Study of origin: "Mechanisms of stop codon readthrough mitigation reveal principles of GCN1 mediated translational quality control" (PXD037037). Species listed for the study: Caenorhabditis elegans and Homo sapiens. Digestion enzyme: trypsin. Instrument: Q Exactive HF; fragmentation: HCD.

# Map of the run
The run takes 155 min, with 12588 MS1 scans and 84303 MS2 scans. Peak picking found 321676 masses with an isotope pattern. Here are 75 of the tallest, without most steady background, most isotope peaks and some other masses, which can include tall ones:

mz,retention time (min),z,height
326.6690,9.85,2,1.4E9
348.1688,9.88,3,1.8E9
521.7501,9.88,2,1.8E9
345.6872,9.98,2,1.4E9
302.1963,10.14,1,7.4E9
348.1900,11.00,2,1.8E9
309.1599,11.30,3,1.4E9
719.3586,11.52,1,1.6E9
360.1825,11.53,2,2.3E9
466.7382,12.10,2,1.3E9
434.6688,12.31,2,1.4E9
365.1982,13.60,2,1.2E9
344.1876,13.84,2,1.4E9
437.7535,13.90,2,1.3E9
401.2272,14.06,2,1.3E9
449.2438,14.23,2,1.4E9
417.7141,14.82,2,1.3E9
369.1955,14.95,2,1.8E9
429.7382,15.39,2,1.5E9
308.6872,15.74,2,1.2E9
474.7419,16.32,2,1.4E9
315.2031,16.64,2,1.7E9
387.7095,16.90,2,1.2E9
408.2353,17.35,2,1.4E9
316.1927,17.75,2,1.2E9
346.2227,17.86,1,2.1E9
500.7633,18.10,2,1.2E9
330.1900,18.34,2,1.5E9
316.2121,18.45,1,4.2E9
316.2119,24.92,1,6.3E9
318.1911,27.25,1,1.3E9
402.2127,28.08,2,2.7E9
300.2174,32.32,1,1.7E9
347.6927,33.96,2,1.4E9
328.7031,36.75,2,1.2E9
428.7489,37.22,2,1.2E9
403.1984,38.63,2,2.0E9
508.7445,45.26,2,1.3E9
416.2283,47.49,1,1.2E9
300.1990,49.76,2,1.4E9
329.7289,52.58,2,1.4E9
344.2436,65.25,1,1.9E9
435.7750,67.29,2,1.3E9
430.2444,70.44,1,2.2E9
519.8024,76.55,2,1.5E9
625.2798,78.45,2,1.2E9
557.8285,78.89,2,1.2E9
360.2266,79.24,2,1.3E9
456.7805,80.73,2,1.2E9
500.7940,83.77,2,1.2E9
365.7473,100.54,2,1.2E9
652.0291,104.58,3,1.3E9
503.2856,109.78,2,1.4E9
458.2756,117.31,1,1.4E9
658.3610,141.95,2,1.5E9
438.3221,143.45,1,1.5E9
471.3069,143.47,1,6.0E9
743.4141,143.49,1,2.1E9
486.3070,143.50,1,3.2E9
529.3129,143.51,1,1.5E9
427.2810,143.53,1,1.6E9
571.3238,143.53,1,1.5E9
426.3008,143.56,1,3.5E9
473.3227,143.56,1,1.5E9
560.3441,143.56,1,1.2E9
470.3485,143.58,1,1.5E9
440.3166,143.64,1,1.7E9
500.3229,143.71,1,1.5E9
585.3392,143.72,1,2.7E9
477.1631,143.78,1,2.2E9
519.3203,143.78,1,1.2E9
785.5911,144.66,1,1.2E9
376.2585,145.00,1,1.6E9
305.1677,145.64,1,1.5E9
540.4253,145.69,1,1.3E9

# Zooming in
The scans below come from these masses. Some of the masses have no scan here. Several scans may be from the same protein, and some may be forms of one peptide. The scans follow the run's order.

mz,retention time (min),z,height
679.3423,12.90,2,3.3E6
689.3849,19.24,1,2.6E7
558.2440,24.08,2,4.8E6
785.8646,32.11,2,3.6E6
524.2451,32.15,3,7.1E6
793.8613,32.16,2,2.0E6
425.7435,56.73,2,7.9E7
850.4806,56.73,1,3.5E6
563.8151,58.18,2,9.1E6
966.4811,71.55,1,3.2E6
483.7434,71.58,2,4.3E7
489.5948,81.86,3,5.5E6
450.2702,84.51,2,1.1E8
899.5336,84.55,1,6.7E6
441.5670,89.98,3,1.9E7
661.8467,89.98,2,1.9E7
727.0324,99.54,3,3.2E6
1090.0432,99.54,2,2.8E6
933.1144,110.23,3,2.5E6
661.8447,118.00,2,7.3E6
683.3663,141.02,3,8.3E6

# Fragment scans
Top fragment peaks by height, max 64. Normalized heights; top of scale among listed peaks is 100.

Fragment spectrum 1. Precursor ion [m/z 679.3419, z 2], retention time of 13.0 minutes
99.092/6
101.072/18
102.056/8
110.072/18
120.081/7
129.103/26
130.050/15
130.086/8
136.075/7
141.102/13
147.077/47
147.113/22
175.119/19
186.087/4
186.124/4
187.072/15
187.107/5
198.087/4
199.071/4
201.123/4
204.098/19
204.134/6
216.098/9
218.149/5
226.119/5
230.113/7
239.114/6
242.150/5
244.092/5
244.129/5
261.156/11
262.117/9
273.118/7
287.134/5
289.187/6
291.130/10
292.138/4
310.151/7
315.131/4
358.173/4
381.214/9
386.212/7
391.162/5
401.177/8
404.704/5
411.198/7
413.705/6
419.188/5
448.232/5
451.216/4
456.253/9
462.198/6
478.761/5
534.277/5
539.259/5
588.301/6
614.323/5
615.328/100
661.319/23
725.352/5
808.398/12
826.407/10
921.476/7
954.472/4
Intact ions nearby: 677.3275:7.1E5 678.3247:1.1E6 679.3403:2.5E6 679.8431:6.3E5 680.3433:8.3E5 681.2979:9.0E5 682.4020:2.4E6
Call: ATHTQK[Carboxymethyl]TIQSGQ
Posterior probability: 75%
Alternative assignments: another sequence or form - 25%
Source protein: Intermediate filament protein ifb-1 (ifb-1, Q19289), if the peptide is right
Peak labels: 147.08: y1 | 204.10: y2 | 291.13: y3 | 419.19: y4 | 310.15: b3 | 411.20: b4 | 539.26: b5 | 725.35: b6 | 826.41: b7 | 413.71: b7^2+ | 534.28: b9^2+ | 130.05: y1-17 | 186.09: y2-18 | 187.07: y2-17 | 273.12: y3-18 | 401.18: y4-18 | 292.14: b3-18 | 808.40: b7-18 | 404.70: b7-18^2+ | 921.48: b8-18 | 101.07: imm Q | 110.07: imm H

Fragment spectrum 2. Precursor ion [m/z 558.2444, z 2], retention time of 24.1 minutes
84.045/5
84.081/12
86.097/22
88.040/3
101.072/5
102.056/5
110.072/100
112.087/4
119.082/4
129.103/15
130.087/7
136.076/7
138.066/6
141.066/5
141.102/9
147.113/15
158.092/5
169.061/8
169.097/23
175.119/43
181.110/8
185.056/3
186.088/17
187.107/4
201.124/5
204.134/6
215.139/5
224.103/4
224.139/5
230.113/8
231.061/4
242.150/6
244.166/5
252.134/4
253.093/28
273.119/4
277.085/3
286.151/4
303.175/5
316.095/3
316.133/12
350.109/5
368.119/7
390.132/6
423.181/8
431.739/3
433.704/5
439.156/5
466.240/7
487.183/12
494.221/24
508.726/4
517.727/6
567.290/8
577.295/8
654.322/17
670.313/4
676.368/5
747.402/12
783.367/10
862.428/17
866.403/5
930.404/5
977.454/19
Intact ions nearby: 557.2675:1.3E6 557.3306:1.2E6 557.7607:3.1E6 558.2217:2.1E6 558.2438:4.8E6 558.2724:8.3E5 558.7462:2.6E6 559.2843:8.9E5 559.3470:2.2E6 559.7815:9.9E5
Call: ANM[Oxidation]ESTYQR
Posterior probability: 99%
Alternative assignments: -
Source protein: Intermediate filament protein ifb-1 (ifb-1, Q19289)
Peak labels: 175.12: y1 | 303.18: y2 | 466.24: y3 | 567.29: y4 | 654.32: y5 | 783.37: y6 | 930.40: y7 | 186.09: b2 | 286.15: y2-17 | 866.40: y7-64 | 169.06: b2-17 | 316.10: b3-17 | 158.09: a2 | 84.05: imm E-18 | 101.07: imm Q | 102.06: imm E | 112.09: imm R-17 | 136.08: imm Y

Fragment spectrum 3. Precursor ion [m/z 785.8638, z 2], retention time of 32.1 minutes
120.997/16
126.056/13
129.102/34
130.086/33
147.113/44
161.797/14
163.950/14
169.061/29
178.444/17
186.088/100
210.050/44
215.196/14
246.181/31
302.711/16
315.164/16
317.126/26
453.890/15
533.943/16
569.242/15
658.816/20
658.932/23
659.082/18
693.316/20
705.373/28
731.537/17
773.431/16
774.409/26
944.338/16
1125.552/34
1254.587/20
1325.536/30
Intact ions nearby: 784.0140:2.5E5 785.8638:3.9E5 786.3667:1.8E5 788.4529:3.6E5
Call: ANMESTYQRDEVK
Posterior probability: 99%
Alternative assignments: -
Source protein: Intermediate filament protein ifb-1 (ifb-1, Q19289)
Peak labels: 147.11: y1 | 246.18: y2 | 774.41: y6 | 1125.55: y9 | 1254.59: y10 | 693.32: y11^2+ | 186.09: b2 | 317.13: b3 | 1325.54: b11 | 129.10: y1-18 | 130.09: y1-17 | 169.06: b2-17

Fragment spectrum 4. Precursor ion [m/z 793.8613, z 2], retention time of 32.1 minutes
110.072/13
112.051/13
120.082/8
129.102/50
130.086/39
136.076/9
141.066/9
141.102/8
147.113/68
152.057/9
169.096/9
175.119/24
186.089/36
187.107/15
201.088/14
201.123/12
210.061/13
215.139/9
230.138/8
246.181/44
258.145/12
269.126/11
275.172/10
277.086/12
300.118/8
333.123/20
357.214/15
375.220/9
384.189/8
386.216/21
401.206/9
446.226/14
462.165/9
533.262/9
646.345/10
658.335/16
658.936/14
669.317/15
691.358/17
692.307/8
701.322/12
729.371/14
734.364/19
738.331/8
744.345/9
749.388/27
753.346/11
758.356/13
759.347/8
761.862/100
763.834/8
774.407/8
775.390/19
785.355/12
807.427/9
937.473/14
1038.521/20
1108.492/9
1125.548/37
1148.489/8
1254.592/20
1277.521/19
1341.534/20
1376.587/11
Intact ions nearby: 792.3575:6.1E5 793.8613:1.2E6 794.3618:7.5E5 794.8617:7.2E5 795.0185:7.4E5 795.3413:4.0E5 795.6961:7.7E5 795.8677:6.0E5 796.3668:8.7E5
Relative to scan 3, the neutral mass is about 16.00 Da heavier. Shared peaks include that scan's b2, y1, y2, y6, y9 and y10. Moved by the same mass, divided by the ion's charge: that scan's b3 to 333.12, b11 to 1341.53, y11^2+ to 701.32.
Call: ANM[Oxidation]ESTYQRDEVK
Posterior probability: 99%
Alternative assignments: -
Source protein: Intermediate filament protein ifb-1 (ifb-1, Q19289)
Peak labels: 147.11: y1 | 246.18: y2 | 375.22: y3 | 646.35: y5 | 774.41: y6 | 937.47: y7 | 1038.52: y8 | 1125.55: y9 | 1254.59: y10 | 701.32: y11^2+ | 186.09: b2 | 333.12: b3 | 462.17: b4 | 1341.53: b11 | 129.10: y1-18 | 130.09: y1-17 | 357.21: y3-18 | 669.32: y11-64^2+ | 692.31: y11-18^2+ | 269.13: b3-64 | 1148.49: b10-64 | 761.86: precursor-64^2+ | 785.36: precursor-17^2+ | 136.08: imm Y

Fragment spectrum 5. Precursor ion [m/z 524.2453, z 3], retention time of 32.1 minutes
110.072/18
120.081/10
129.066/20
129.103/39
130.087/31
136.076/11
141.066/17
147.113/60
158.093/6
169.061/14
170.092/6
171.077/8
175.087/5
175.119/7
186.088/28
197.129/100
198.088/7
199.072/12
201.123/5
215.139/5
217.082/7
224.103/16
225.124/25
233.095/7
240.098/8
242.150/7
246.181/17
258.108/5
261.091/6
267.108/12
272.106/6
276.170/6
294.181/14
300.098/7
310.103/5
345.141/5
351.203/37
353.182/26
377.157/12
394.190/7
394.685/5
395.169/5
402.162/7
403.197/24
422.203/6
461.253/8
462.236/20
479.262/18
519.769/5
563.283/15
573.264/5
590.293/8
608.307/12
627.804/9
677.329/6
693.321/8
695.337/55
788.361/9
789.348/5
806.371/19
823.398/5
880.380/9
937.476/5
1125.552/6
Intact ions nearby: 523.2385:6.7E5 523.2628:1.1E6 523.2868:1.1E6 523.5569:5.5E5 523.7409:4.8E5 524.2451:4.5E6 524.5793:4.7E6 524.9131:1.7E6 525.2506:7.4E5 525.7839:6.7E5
The same neutral mass as scan 3, at another charge and at about the same time. Recurring here: that scan's b2, y1, y2, y9 and y11^2+.
Call: ANMESTYQRDEVK
Posterior probability: 99%
Alternative assignments: -
Source protein: Intermediate filament protein ifb-1 (ifb-1, Q19289)
Peak labels: 147.11: y1 | 246.18: y2 | 937.48: y7 | 519.77: y8^2+ | 1125.55: y9 | 563.28: y9^2+ | 627.80: y10^2+ | 693.32: y11^2+ | 186.09: b2 | 129.10: y1-18 | 130.09: y1-17 | 169.06: b2-17 | 300.10: b3-17 | 158.09: a2 | 136.08: imm Y

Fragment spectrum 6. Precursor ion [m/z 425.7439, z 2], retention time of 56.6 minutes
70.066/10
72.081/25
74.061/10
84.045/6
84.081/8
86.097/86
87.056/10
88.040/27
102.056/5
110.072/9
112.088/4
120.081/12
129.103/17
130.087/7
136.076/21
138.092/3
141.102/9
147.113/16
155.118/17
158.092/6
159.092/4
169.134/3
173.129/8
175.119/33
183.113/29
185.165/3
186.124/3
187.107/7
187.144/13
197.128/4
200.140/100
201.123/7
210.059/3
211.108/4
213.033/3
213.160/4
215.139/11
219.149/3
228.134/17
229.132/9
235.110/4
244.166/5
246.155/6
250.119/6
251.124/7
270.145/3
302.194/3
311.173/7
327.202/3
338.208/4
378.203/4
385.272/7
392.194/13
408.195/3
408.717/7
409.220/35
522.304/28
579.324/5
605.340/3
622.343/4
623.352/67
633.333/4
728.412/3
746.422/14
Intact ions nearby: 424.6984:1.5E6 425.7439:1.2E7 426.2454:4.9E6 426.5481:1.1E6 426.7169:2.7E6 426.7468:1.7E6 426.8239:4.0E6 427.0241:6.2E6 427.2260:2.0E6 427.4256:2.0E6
Call: NLTIYAR
Posterior probability: 99%
Alternative assignments: -
Source protein: Intermediate filament protein ifb-1 (ifb-1, Q19289)
Peak labels: 175.12: y1 | 246.16: y2 | 409.22: y3 | 522.30: y4 | 623.35: y5 | 228.13: b2 | 158.09: y1-17 | 229.13: y2-17 | 392.19: y3-17 | 211.11: b2-17 | 311.17: b3-18 | 87.06: a1 | 200.14: a2 | 187.14: int(LT-28) | 197.13: int(LT-18) | 215.14: int(LT) | 235.11: int(YA) | 378.20: int(TIY) | 74.06: imm T | 86.10: imm L/I | 112.09: imm R-17 | 136.08: imm Y

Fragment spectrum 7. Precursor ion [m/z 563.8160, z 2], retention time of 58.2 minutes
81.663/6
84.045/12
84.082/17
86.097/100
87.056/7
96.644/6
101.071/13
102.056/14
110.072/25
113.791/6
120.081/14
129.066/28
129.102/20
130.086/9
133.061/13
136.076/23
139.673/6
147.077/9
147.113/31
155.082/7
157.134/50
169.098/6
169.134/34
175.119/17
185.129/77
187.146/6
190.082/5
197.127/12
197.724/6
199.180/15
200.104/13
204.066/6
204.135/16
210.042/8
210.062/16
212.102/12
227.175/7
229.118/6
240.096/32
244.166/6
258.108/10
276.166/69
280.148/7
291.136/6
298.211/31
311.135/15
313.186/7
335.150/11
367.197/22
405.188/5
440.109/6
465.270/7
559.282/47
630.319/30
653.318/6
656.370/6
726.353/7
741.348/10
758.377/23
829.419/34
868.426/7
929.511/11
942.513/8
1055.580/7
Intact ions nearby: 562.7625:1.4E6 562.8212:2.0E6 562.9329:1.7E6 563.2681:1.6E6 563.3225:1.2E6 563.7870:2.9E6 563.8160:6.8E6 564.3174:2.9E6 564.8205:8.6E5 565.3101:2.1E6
Call: ALLAQAPADTR
Posterior probability: 99%
Alternative assignments: -
Source protein: Intermediate filament protein ifb-1 (ifb-1, Q19289)
Peak labels: 175.12: y1 | 276.17: y2 | 559.28: y5 | 280.15: y5^2+ | 630.32: y6 | 758.38: y7 | 829.42: y8 | 942.51: y9 | 1055.58: y10 | 185.13: b2 | 298.21: b3 | 741.35: y7-17 | 157.13: a2 | 169.10: int(AP) | 199.18: int(LL-28) | 200.10: int(AQ) | 227.18: int(LL) | 313.19: int(LAQ) | 84.05: imm Q-17 | 86.10: imm L/I | 101.07: imm Q

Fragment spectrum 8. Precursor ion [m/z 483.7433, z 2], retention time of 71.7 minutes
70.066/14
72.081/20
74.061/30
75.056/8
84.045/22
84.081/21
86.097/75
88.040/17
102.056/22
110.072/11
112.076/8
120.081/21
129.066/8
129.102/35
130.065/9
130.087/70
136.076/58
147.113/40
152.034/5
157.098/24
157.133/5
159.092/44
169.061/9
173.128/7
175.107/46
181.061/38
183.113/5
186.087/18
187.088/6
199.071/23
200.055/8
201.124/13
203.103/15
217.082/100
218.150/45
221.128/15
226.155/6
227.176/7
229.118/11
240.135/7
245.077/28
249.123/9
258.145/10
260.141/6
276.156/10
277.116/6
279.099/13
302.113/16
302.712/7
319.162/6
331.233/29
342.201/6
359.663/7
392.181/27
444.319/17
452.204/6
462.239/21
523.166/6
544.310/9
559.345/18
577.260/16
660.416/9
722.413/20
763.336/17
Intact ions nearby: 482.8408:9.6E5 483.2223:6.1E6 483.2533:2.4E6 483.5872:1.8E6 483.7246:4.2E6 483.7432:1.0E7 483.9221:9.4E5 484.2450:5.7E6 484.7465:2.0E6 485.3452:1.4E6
Call: DEYDIIAK
Posterior probability: 99%
Alternative assignments: -
Source protein: Intermediate filament protein ifb-1 (ifb-1, Q19289)
Peak labels: 147.11: y1 | 218.15: y2 | 331.23: y3 | 444.32: y4 | 559.35: y5 | 722.41: y6 | 245.08: b2 | 523.17: b4 | 129.10: y1-18 | 130.09: y1-17 | 201.12: y2-17 | 88.04: a1 | 217.08: a2 | 227.18: int(II) | 229.12: int(DI) | 279.10: int(YD) | 342.20: int(DII) | 392.18: int(YDI) | 84.05: imm E-18 | 84.08: imm K-17 | 86.10: imm L/I | 102.06: imm E | 136.08: imm Y

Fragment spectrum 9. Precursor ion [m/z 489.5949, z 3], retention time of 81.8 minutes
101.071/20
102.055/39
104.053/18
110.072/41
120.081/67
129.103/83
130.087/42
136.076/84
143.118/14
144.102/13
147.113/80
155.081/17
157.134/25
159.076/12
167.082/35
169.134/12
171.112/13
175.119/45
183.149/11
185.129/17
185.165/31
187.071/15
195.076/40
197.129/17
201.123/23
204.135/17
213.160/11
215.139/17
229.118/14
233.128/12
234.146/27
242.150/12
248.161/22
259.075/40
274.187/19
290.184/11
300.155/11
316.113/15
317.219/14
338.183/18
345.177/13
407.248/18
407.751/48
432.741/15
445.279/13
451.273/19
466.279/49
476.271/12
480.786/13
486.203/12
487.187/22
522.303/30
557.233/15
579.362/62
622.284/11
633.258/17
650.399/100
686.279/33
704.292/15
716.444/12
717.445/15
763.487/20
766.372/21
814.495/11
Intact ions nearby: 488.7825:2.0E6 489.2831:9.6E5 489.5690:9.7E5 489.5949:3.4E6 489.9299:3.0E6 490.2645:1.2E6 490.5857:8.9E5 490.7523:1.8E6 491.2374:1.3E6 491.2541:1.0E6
Call: QM[Oxidation]LDAEIAIYRK
Posterior probability: 90%
Alternative assignments: -
Source protein: Intermediate filament protein ifb-1 (ifb-1, Q19289)
Peak labels: 147.11: y1 | 466.28: y3 | 579.36: y4 | 290.18: y4^2+ | 650.40: y5 | 763.49: y6 | 704.29: b6 | 129.10: y1-18 | 130.09: y1-17 | 259.08: b2-17 | 486.20: b4-18 | 487.19: b4-17 | 557.23: b5-18 | 686.28: b6-18 | 101.07: a1 | 300.16: int(LDA) | 316.11: int(DAE) | 102.06: imm E | 104.05: imm M | 136.08: imm Y

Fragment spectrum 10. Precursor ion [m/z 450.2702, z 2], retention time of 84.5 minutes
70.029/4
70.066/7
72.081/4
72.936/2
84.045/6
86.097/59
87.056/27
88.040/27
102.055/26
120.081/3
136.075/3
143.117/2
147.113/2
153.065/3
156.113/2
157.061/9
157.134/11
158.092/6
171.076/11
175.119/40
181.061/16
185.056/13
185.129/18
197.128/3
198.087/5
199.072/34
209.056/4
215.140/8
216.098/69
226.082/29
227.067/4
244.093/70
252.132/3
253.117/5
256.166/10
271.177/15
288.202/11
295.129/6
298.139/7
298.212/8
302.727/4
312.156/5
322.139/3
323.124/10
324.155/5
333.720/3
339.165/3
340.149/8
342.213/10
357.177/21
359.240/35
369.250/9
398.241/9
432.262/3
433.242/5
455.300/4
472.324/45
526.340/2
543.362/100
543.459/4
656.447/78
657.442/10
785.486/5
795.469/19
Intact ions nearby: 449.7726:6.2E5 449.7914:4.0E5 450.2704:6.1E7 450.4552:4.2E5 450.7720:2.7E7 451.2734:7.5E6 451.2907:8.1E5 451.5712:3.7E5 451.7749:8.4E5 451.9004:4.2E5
Call: NELALAIR
Posterior probability: 98%
Alternative assignments: -
Source protein: Intermediate filament protein ifb-1 (ifb-1, Q19289) (or a close relative)
Peak labels: 175.12: y1 | 288.20: y2 | 359.24: y3 | 472.32: y4 | 543.36: y5 | 656.45: y6 | 785.49: y7 | 244.09: b2 | 357.18: b3 | 158.09: y1-17 | 271.18: y2-17 | 342.21: y3-17 | 455.30: y4-17 | 526.34: y5-17 | 226.08: b2-18 | 227.07: b2-17 | 339.17: b3-18 | 340.15: b3-17 | 87.06: a1 | 216.10: a2 | 157.13: int(LA-28) | 185.13: int(LA) | 256.17: int(ALA) | 298.21: int(LAL) | 369.25: int(LALA) | 84.05: imm E-18 | 86.10: imm L/I | 102.06: imm E

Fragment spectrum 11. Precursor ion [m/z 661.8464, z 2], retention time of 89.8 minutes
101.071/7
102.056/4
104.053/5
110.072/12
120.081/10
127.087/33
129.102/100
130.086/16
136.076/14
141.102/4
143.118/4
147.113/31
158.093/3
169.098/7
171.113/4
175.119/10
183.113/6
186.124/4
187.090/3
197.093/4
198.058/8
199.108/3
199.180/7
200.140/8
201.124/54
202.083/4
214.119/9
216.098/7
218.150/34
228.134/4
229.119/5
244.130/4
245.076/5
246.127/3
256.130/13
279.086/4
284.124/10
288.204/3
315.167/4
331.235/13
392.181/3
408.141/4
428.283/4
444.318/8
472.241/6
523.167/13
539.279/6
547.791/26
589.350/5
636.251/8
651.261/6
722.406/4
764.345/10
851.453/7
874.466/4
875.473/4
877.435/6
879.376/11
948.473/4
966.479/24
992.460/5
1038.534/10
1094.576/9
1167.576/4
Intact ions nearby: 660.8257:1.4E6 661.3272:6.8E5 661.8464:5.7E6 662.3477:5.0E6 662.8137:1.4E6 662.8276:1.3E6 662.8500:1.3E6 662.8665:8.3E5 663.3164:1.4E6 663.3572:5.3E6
Relative to scan 8, this peptide measures about 356.21 Da heavier. Recurring here: that scan's y1, y2, y3, y4 and y6. Shifted by that mass: that scan's b4 to 879.38 (b7 here).
Call: DIKDEYDIIAK
Posterior probability: 99%
Alternative assignments: -
Source protein: Intermediate filament protein ifb-1 (ifb-1, Q19289)
Peak labels: 147.11: y1 | 218.15: y2 | 331.24: y3 | 444.32: y4 | 722.41: y6 | 851.45: y7 | 966.48: y8 | 1094.58: y9 | 547.79: y9^2+ | 229.12: b2 | 472.24: b4 | 764.35: b6 | 879.38: b7 | 992.46: b8 | 129.10: y1-18 | 130.09: y1-17 | 200.14: y2-18 | 948.47: y8-18 | 539.28: y9-17^2+ | 201.12: a2 | 244.13: int(KD) | 245.08: int(DE) | 392.18: int(YDI) | 408.14: int(DEY) | 523.17: int(DEYD) | 102.06: imm E | 136.08: imm Y

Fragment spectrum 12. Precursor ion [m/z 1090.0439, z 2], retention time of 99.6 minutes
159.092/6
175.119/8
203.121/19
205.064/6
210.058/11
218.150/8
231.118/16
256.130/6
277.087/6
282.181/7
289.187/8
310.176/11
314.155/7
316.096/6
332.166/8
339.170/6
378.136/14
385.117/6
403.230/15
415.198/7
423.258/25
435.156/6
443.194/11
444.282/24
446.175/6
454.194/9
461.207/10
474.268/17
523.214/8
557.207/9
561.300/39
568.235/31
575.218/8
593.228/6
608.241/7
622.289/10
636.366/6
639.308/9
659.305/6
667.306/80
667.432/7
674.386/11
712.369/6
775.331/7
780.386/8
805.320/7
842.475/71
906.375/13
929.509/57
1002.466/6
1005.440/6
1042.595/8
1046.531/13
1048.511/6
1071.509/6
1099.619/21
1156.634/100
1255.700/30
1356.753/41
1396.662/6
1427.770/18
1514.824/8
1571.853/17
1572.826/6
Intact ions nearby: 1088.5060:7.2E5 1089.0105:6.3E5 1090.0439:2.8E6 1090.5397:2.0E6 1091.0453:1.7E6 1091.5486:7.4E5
Call: MVTEM[Oxidation]GSATVGGISPALSANAAK
Posterior probability: 99%
Alternative assignments: -
Source protein: Intermediate filament protein ifb-1 (ifb-1, Q19289)
Peak labels: 218.15: y2 | 289.19: y3 | 403.23: y4 | 474.27: y5 | 561.30: y6 | 674.39: y7 | 842.48: y9 | 929.51: y10 | 1042.60: y11 | 1099.62: y12 | 1156.63: y13 | 1255.70: y14 | 1356.75: y15 | 1514.82: y17 | 1571.85: y18 | 231.12: b2 | 332.17: b3 | 461.21: b4 | 608.24: b5 | 314.16: b3-18 | 443.19: b4-18 | 805.32: b8-18 | 906.38: b9-18 | 1005.44: b10-18 | 203.12: a2 | 205.06: int(M[Oxidation]G) | 256.13: int(SPA) | 277.09: int(EM[Oxidation]) | 282.18: int(PAL) | 378.14: int(TEM[Oxidation]) | 435.16: int(TEM[Oxidation]G)

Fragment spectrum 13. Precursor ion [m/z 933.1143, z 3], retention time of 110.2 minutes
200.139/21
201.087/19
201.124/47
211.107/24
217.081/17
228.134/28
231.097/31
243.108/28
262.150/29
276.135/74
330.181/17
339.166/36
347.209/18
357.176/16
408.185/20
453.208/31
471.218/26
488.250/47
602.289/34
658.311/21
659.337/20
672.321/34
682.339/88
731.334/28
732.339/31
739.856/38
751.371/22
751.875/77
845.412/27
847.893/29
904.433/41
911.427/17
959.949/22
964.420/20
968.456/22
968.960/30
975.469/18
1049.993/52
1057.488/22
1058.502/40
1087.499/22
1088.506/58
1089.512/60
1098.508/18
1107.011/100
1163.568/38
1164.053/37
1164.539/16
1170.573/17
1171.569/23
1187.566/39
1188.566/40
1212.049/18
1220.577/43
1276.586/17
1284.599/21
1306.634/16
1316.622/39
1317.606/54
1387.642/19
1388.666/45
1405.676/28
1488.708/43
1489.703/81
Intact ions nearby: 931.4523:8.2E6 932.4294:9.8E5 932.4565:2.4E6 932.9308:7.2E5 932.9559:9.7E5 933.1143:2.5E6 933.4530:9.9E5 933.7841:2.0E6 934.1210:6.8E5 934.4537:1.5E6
Call: EVQNLNYQLTDDQRQYEAALNDR via the M+1 peak
Posterior probability: 99%
Alternative assignments: -
Source protein: Intermediate filament protein ifb-1 (ifb-1, Q19289)
Peak labels: 659.34: y6 | 330.18: y6^2+ | 682.34: y11^2+ | 739.86: y12^2+ | 847.89: y14^2+ | 904.43: y15^2+ | 968.46: y16^2+ | 1049.99: y17^2+ | 1107.01: y18^2+ | 1163.57: y19^2+ | 1220.58: y20^2+ | 1284.60: y21^2+ | 357.18: b3 | 471.22: b4 | 731.33: y12-17^2+ | 959.95: y16-17^2+ | 1098.51: y18-17^2+ | 1212.05: y20-17^2+ | 211.11: b2-18 | 339.17: b3-18 | 453.21: b4-18 | 1188.57: b20-17^2+ | 201.12: a2 | 968.96: y16^2+ 13C

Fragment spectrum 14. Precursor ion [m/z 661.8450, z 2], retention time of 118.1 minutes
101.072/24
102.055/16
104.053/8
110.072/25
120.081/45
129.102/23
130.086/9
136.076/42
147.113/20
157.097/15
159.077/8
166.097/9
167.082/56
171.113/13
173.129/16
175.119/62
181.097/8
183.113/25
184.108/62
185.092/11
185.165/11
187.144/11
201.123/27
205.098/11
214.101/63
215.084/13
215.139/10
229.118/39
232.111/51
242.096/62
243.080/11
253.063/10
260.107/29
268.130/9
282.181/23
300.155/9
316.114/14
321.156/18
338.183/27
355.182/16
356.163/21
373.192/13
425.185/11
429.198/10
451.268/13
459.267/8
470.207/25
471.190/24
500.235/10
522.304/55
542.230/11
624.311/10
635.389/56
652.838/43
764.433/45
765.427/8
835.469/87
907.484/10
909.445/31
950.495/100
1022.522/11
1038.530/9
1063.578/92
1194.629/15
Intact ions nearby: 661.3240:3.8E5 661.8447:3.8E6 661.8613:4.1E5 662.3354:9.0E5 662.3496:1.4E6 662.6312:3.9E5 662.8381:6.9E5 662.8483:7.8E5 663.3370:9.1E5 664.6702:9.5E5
Call: QMLDAEIAIYR
Posterior probability: 99%
Alternative assignments: -
Source protein: Intermediate filament protein ifb-1 (ifb-1, Q19289)
Peak labels: 175.12: y1 | 338.18: y2 | 451.27: y3 | 522.30: y4 | 635.39: y5 | 764.43: y6 | 835.47: y7 | 950.50: y8 | 1063.58: y9 | 1194.63: y10 | 260.11: b2 | 373.19: b3 | 321.16: y2-17 | 242.10: b2-18 | 243.08: b2-17 | 355.18: b3-18 | 356.16: b3-17 | 470.21: b4-18 | 471.19: b4-17 | 542.23: b5-17 | 101.07: a1 | 232.11: a2 | 652.84: precursor-18^2+ | 201.12: int(LD-28) | 229.12: int(LD) | 300.16: int(LDA) | 316.11: int(DAE) | 429.20: int(LDAE) | 102.06: imm E | 104.05: imm M | 136.08: imm Y

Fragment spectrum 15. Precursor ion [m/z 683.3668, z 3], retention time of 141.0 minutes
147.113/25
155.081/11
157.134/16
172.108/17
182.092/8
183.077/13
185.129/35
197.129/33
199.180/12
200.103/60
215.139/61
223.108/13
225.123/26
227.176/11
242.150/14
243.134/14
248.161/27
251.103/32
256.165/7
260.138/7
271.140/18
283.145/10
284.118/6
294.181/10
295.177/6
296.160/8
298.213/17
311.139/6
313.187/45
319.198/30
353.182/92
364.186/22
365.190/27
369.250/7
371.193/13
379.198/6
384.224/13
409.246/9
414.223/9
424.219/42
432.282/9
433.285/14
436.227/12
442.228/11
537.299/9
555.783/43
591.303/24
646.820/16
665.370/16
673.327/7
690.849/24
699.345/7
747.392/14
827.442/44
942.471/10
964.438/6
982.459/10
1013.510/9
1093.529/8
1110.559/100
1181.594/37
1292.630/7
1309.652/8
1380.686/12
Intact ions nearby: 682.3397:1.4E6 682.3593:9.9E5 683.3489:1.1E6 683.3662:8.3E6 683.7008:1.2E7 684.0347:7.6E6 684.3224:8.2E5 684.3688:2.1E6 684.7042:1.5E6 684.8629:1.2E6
Call: ELQALLAQAPADTREFFK
Posterior probability: 99%
Alternative assignments: -
Source protein: Intermediate filament protein ifb-1 (ifb-1, Q19289)
Peak labels: 147.11: y1 | 294.18: y2 | 827.44: y6 | 414.22: y6^2+ | 942.47: y7 | 1013.51: y8 | 1110.56: y9 | 555.78: y9^2+ | 1181.59: y10 | 591.30: y10^2+ | 1309.65: y11 | 1380.69: y12 | 690.85: y12^2+ | 747.39: y13^2+ | 243.13: b2 | 371.19: b3 | 442.23: b4 | 1093.53: y9-17 | 1292.63: y11-17 | 646.82: y11-17^2+ | 225.12: b2-18 | 353.18: b3-18 | 424.22: b4-18 | 537.30: b5-18 | 215.14: a2 | 157.13: int(AL-28) | 172.11: int(QA-28) | 185.13: int(AL) | 199.18: int(LL-28) | 200.10: int(QA) | 227.18: int(LL) | 242.15: int(LQ) | 271.14: int(AQA) | 298.21: int(ALL) | 313.19: int(LQA) | 369.25: int(ALLA) | 384.22: int(LAQA)

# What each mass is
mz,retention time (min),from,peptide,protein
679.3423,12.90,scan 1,ATHTQK[Carboxymethyl]TIQSGQ (uncertain),"ifb-1, if the peptide is right"
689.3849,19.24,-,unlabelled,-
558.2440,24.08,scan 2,ANM[Oxidation]ESTYQR,ifb-1
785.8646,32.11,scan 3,ANMESTYQRDEVK,ifb-1
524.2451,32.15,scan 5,ANMESTYQRDEVK,ifb-1
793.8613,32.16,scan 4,ANM[Oxidation]ESTYQRDEVK,ifb-1
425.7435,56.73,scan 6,NLTIYAR,ifb-1
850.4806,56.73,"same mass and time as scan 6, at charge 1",NLTIYAR,ifb-1
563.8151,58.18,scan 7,ALLAQAPADTR,ifb-1
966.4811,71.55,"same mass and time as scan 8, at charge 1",DEYDIIAK,ifb-1
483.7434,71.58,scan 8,DEYDIIAK,ifb-1
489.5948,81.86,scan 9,QM[Oxidation]LDAEIAIYRK,ifb-1
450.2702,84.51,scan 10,NELALAIR,ifb-1 (or a close relative)
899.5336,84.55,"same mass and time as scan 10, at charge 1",NELALAIR,ifb-1 (or a close relative)
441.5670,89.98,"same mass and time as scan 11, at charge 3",DIKDEYDIIAK,ifb-1
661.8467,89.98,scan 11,DIKDEYDIIAK,ifb-1
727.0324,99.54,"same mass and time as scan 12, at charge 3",MVTEM[Oxidation]GSATVGGISPALSANAAK,ifb-1
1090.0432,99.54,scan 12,MVTEM[Oxidation]GSATVGGISPALSANAAK,ifb-1
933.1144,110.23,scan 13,EVQNLNYQLTDDQRQYEAALNDR via the M+1 peak,ifb-1
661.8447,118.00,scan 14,QMLDAEIAIYR,ifb-1
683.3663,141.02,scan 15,ELQALLAQAPADTREFFK,ifb-1

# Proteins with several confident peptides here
- Scans 2, 3, 4, 5, 6, 7, 8, 9, 10, 11, 12, 13, 14 and 15: 12 peptides of Intermediate filament protein ifb-1 (ifb-1, Q19289). These scans cover residues 50-72, 267-303, 327-339, 365-387, 413-424 and 533-539 of its 589 residues. 1 of the peptides could also come from a close relative. Scan 1 may belong here too.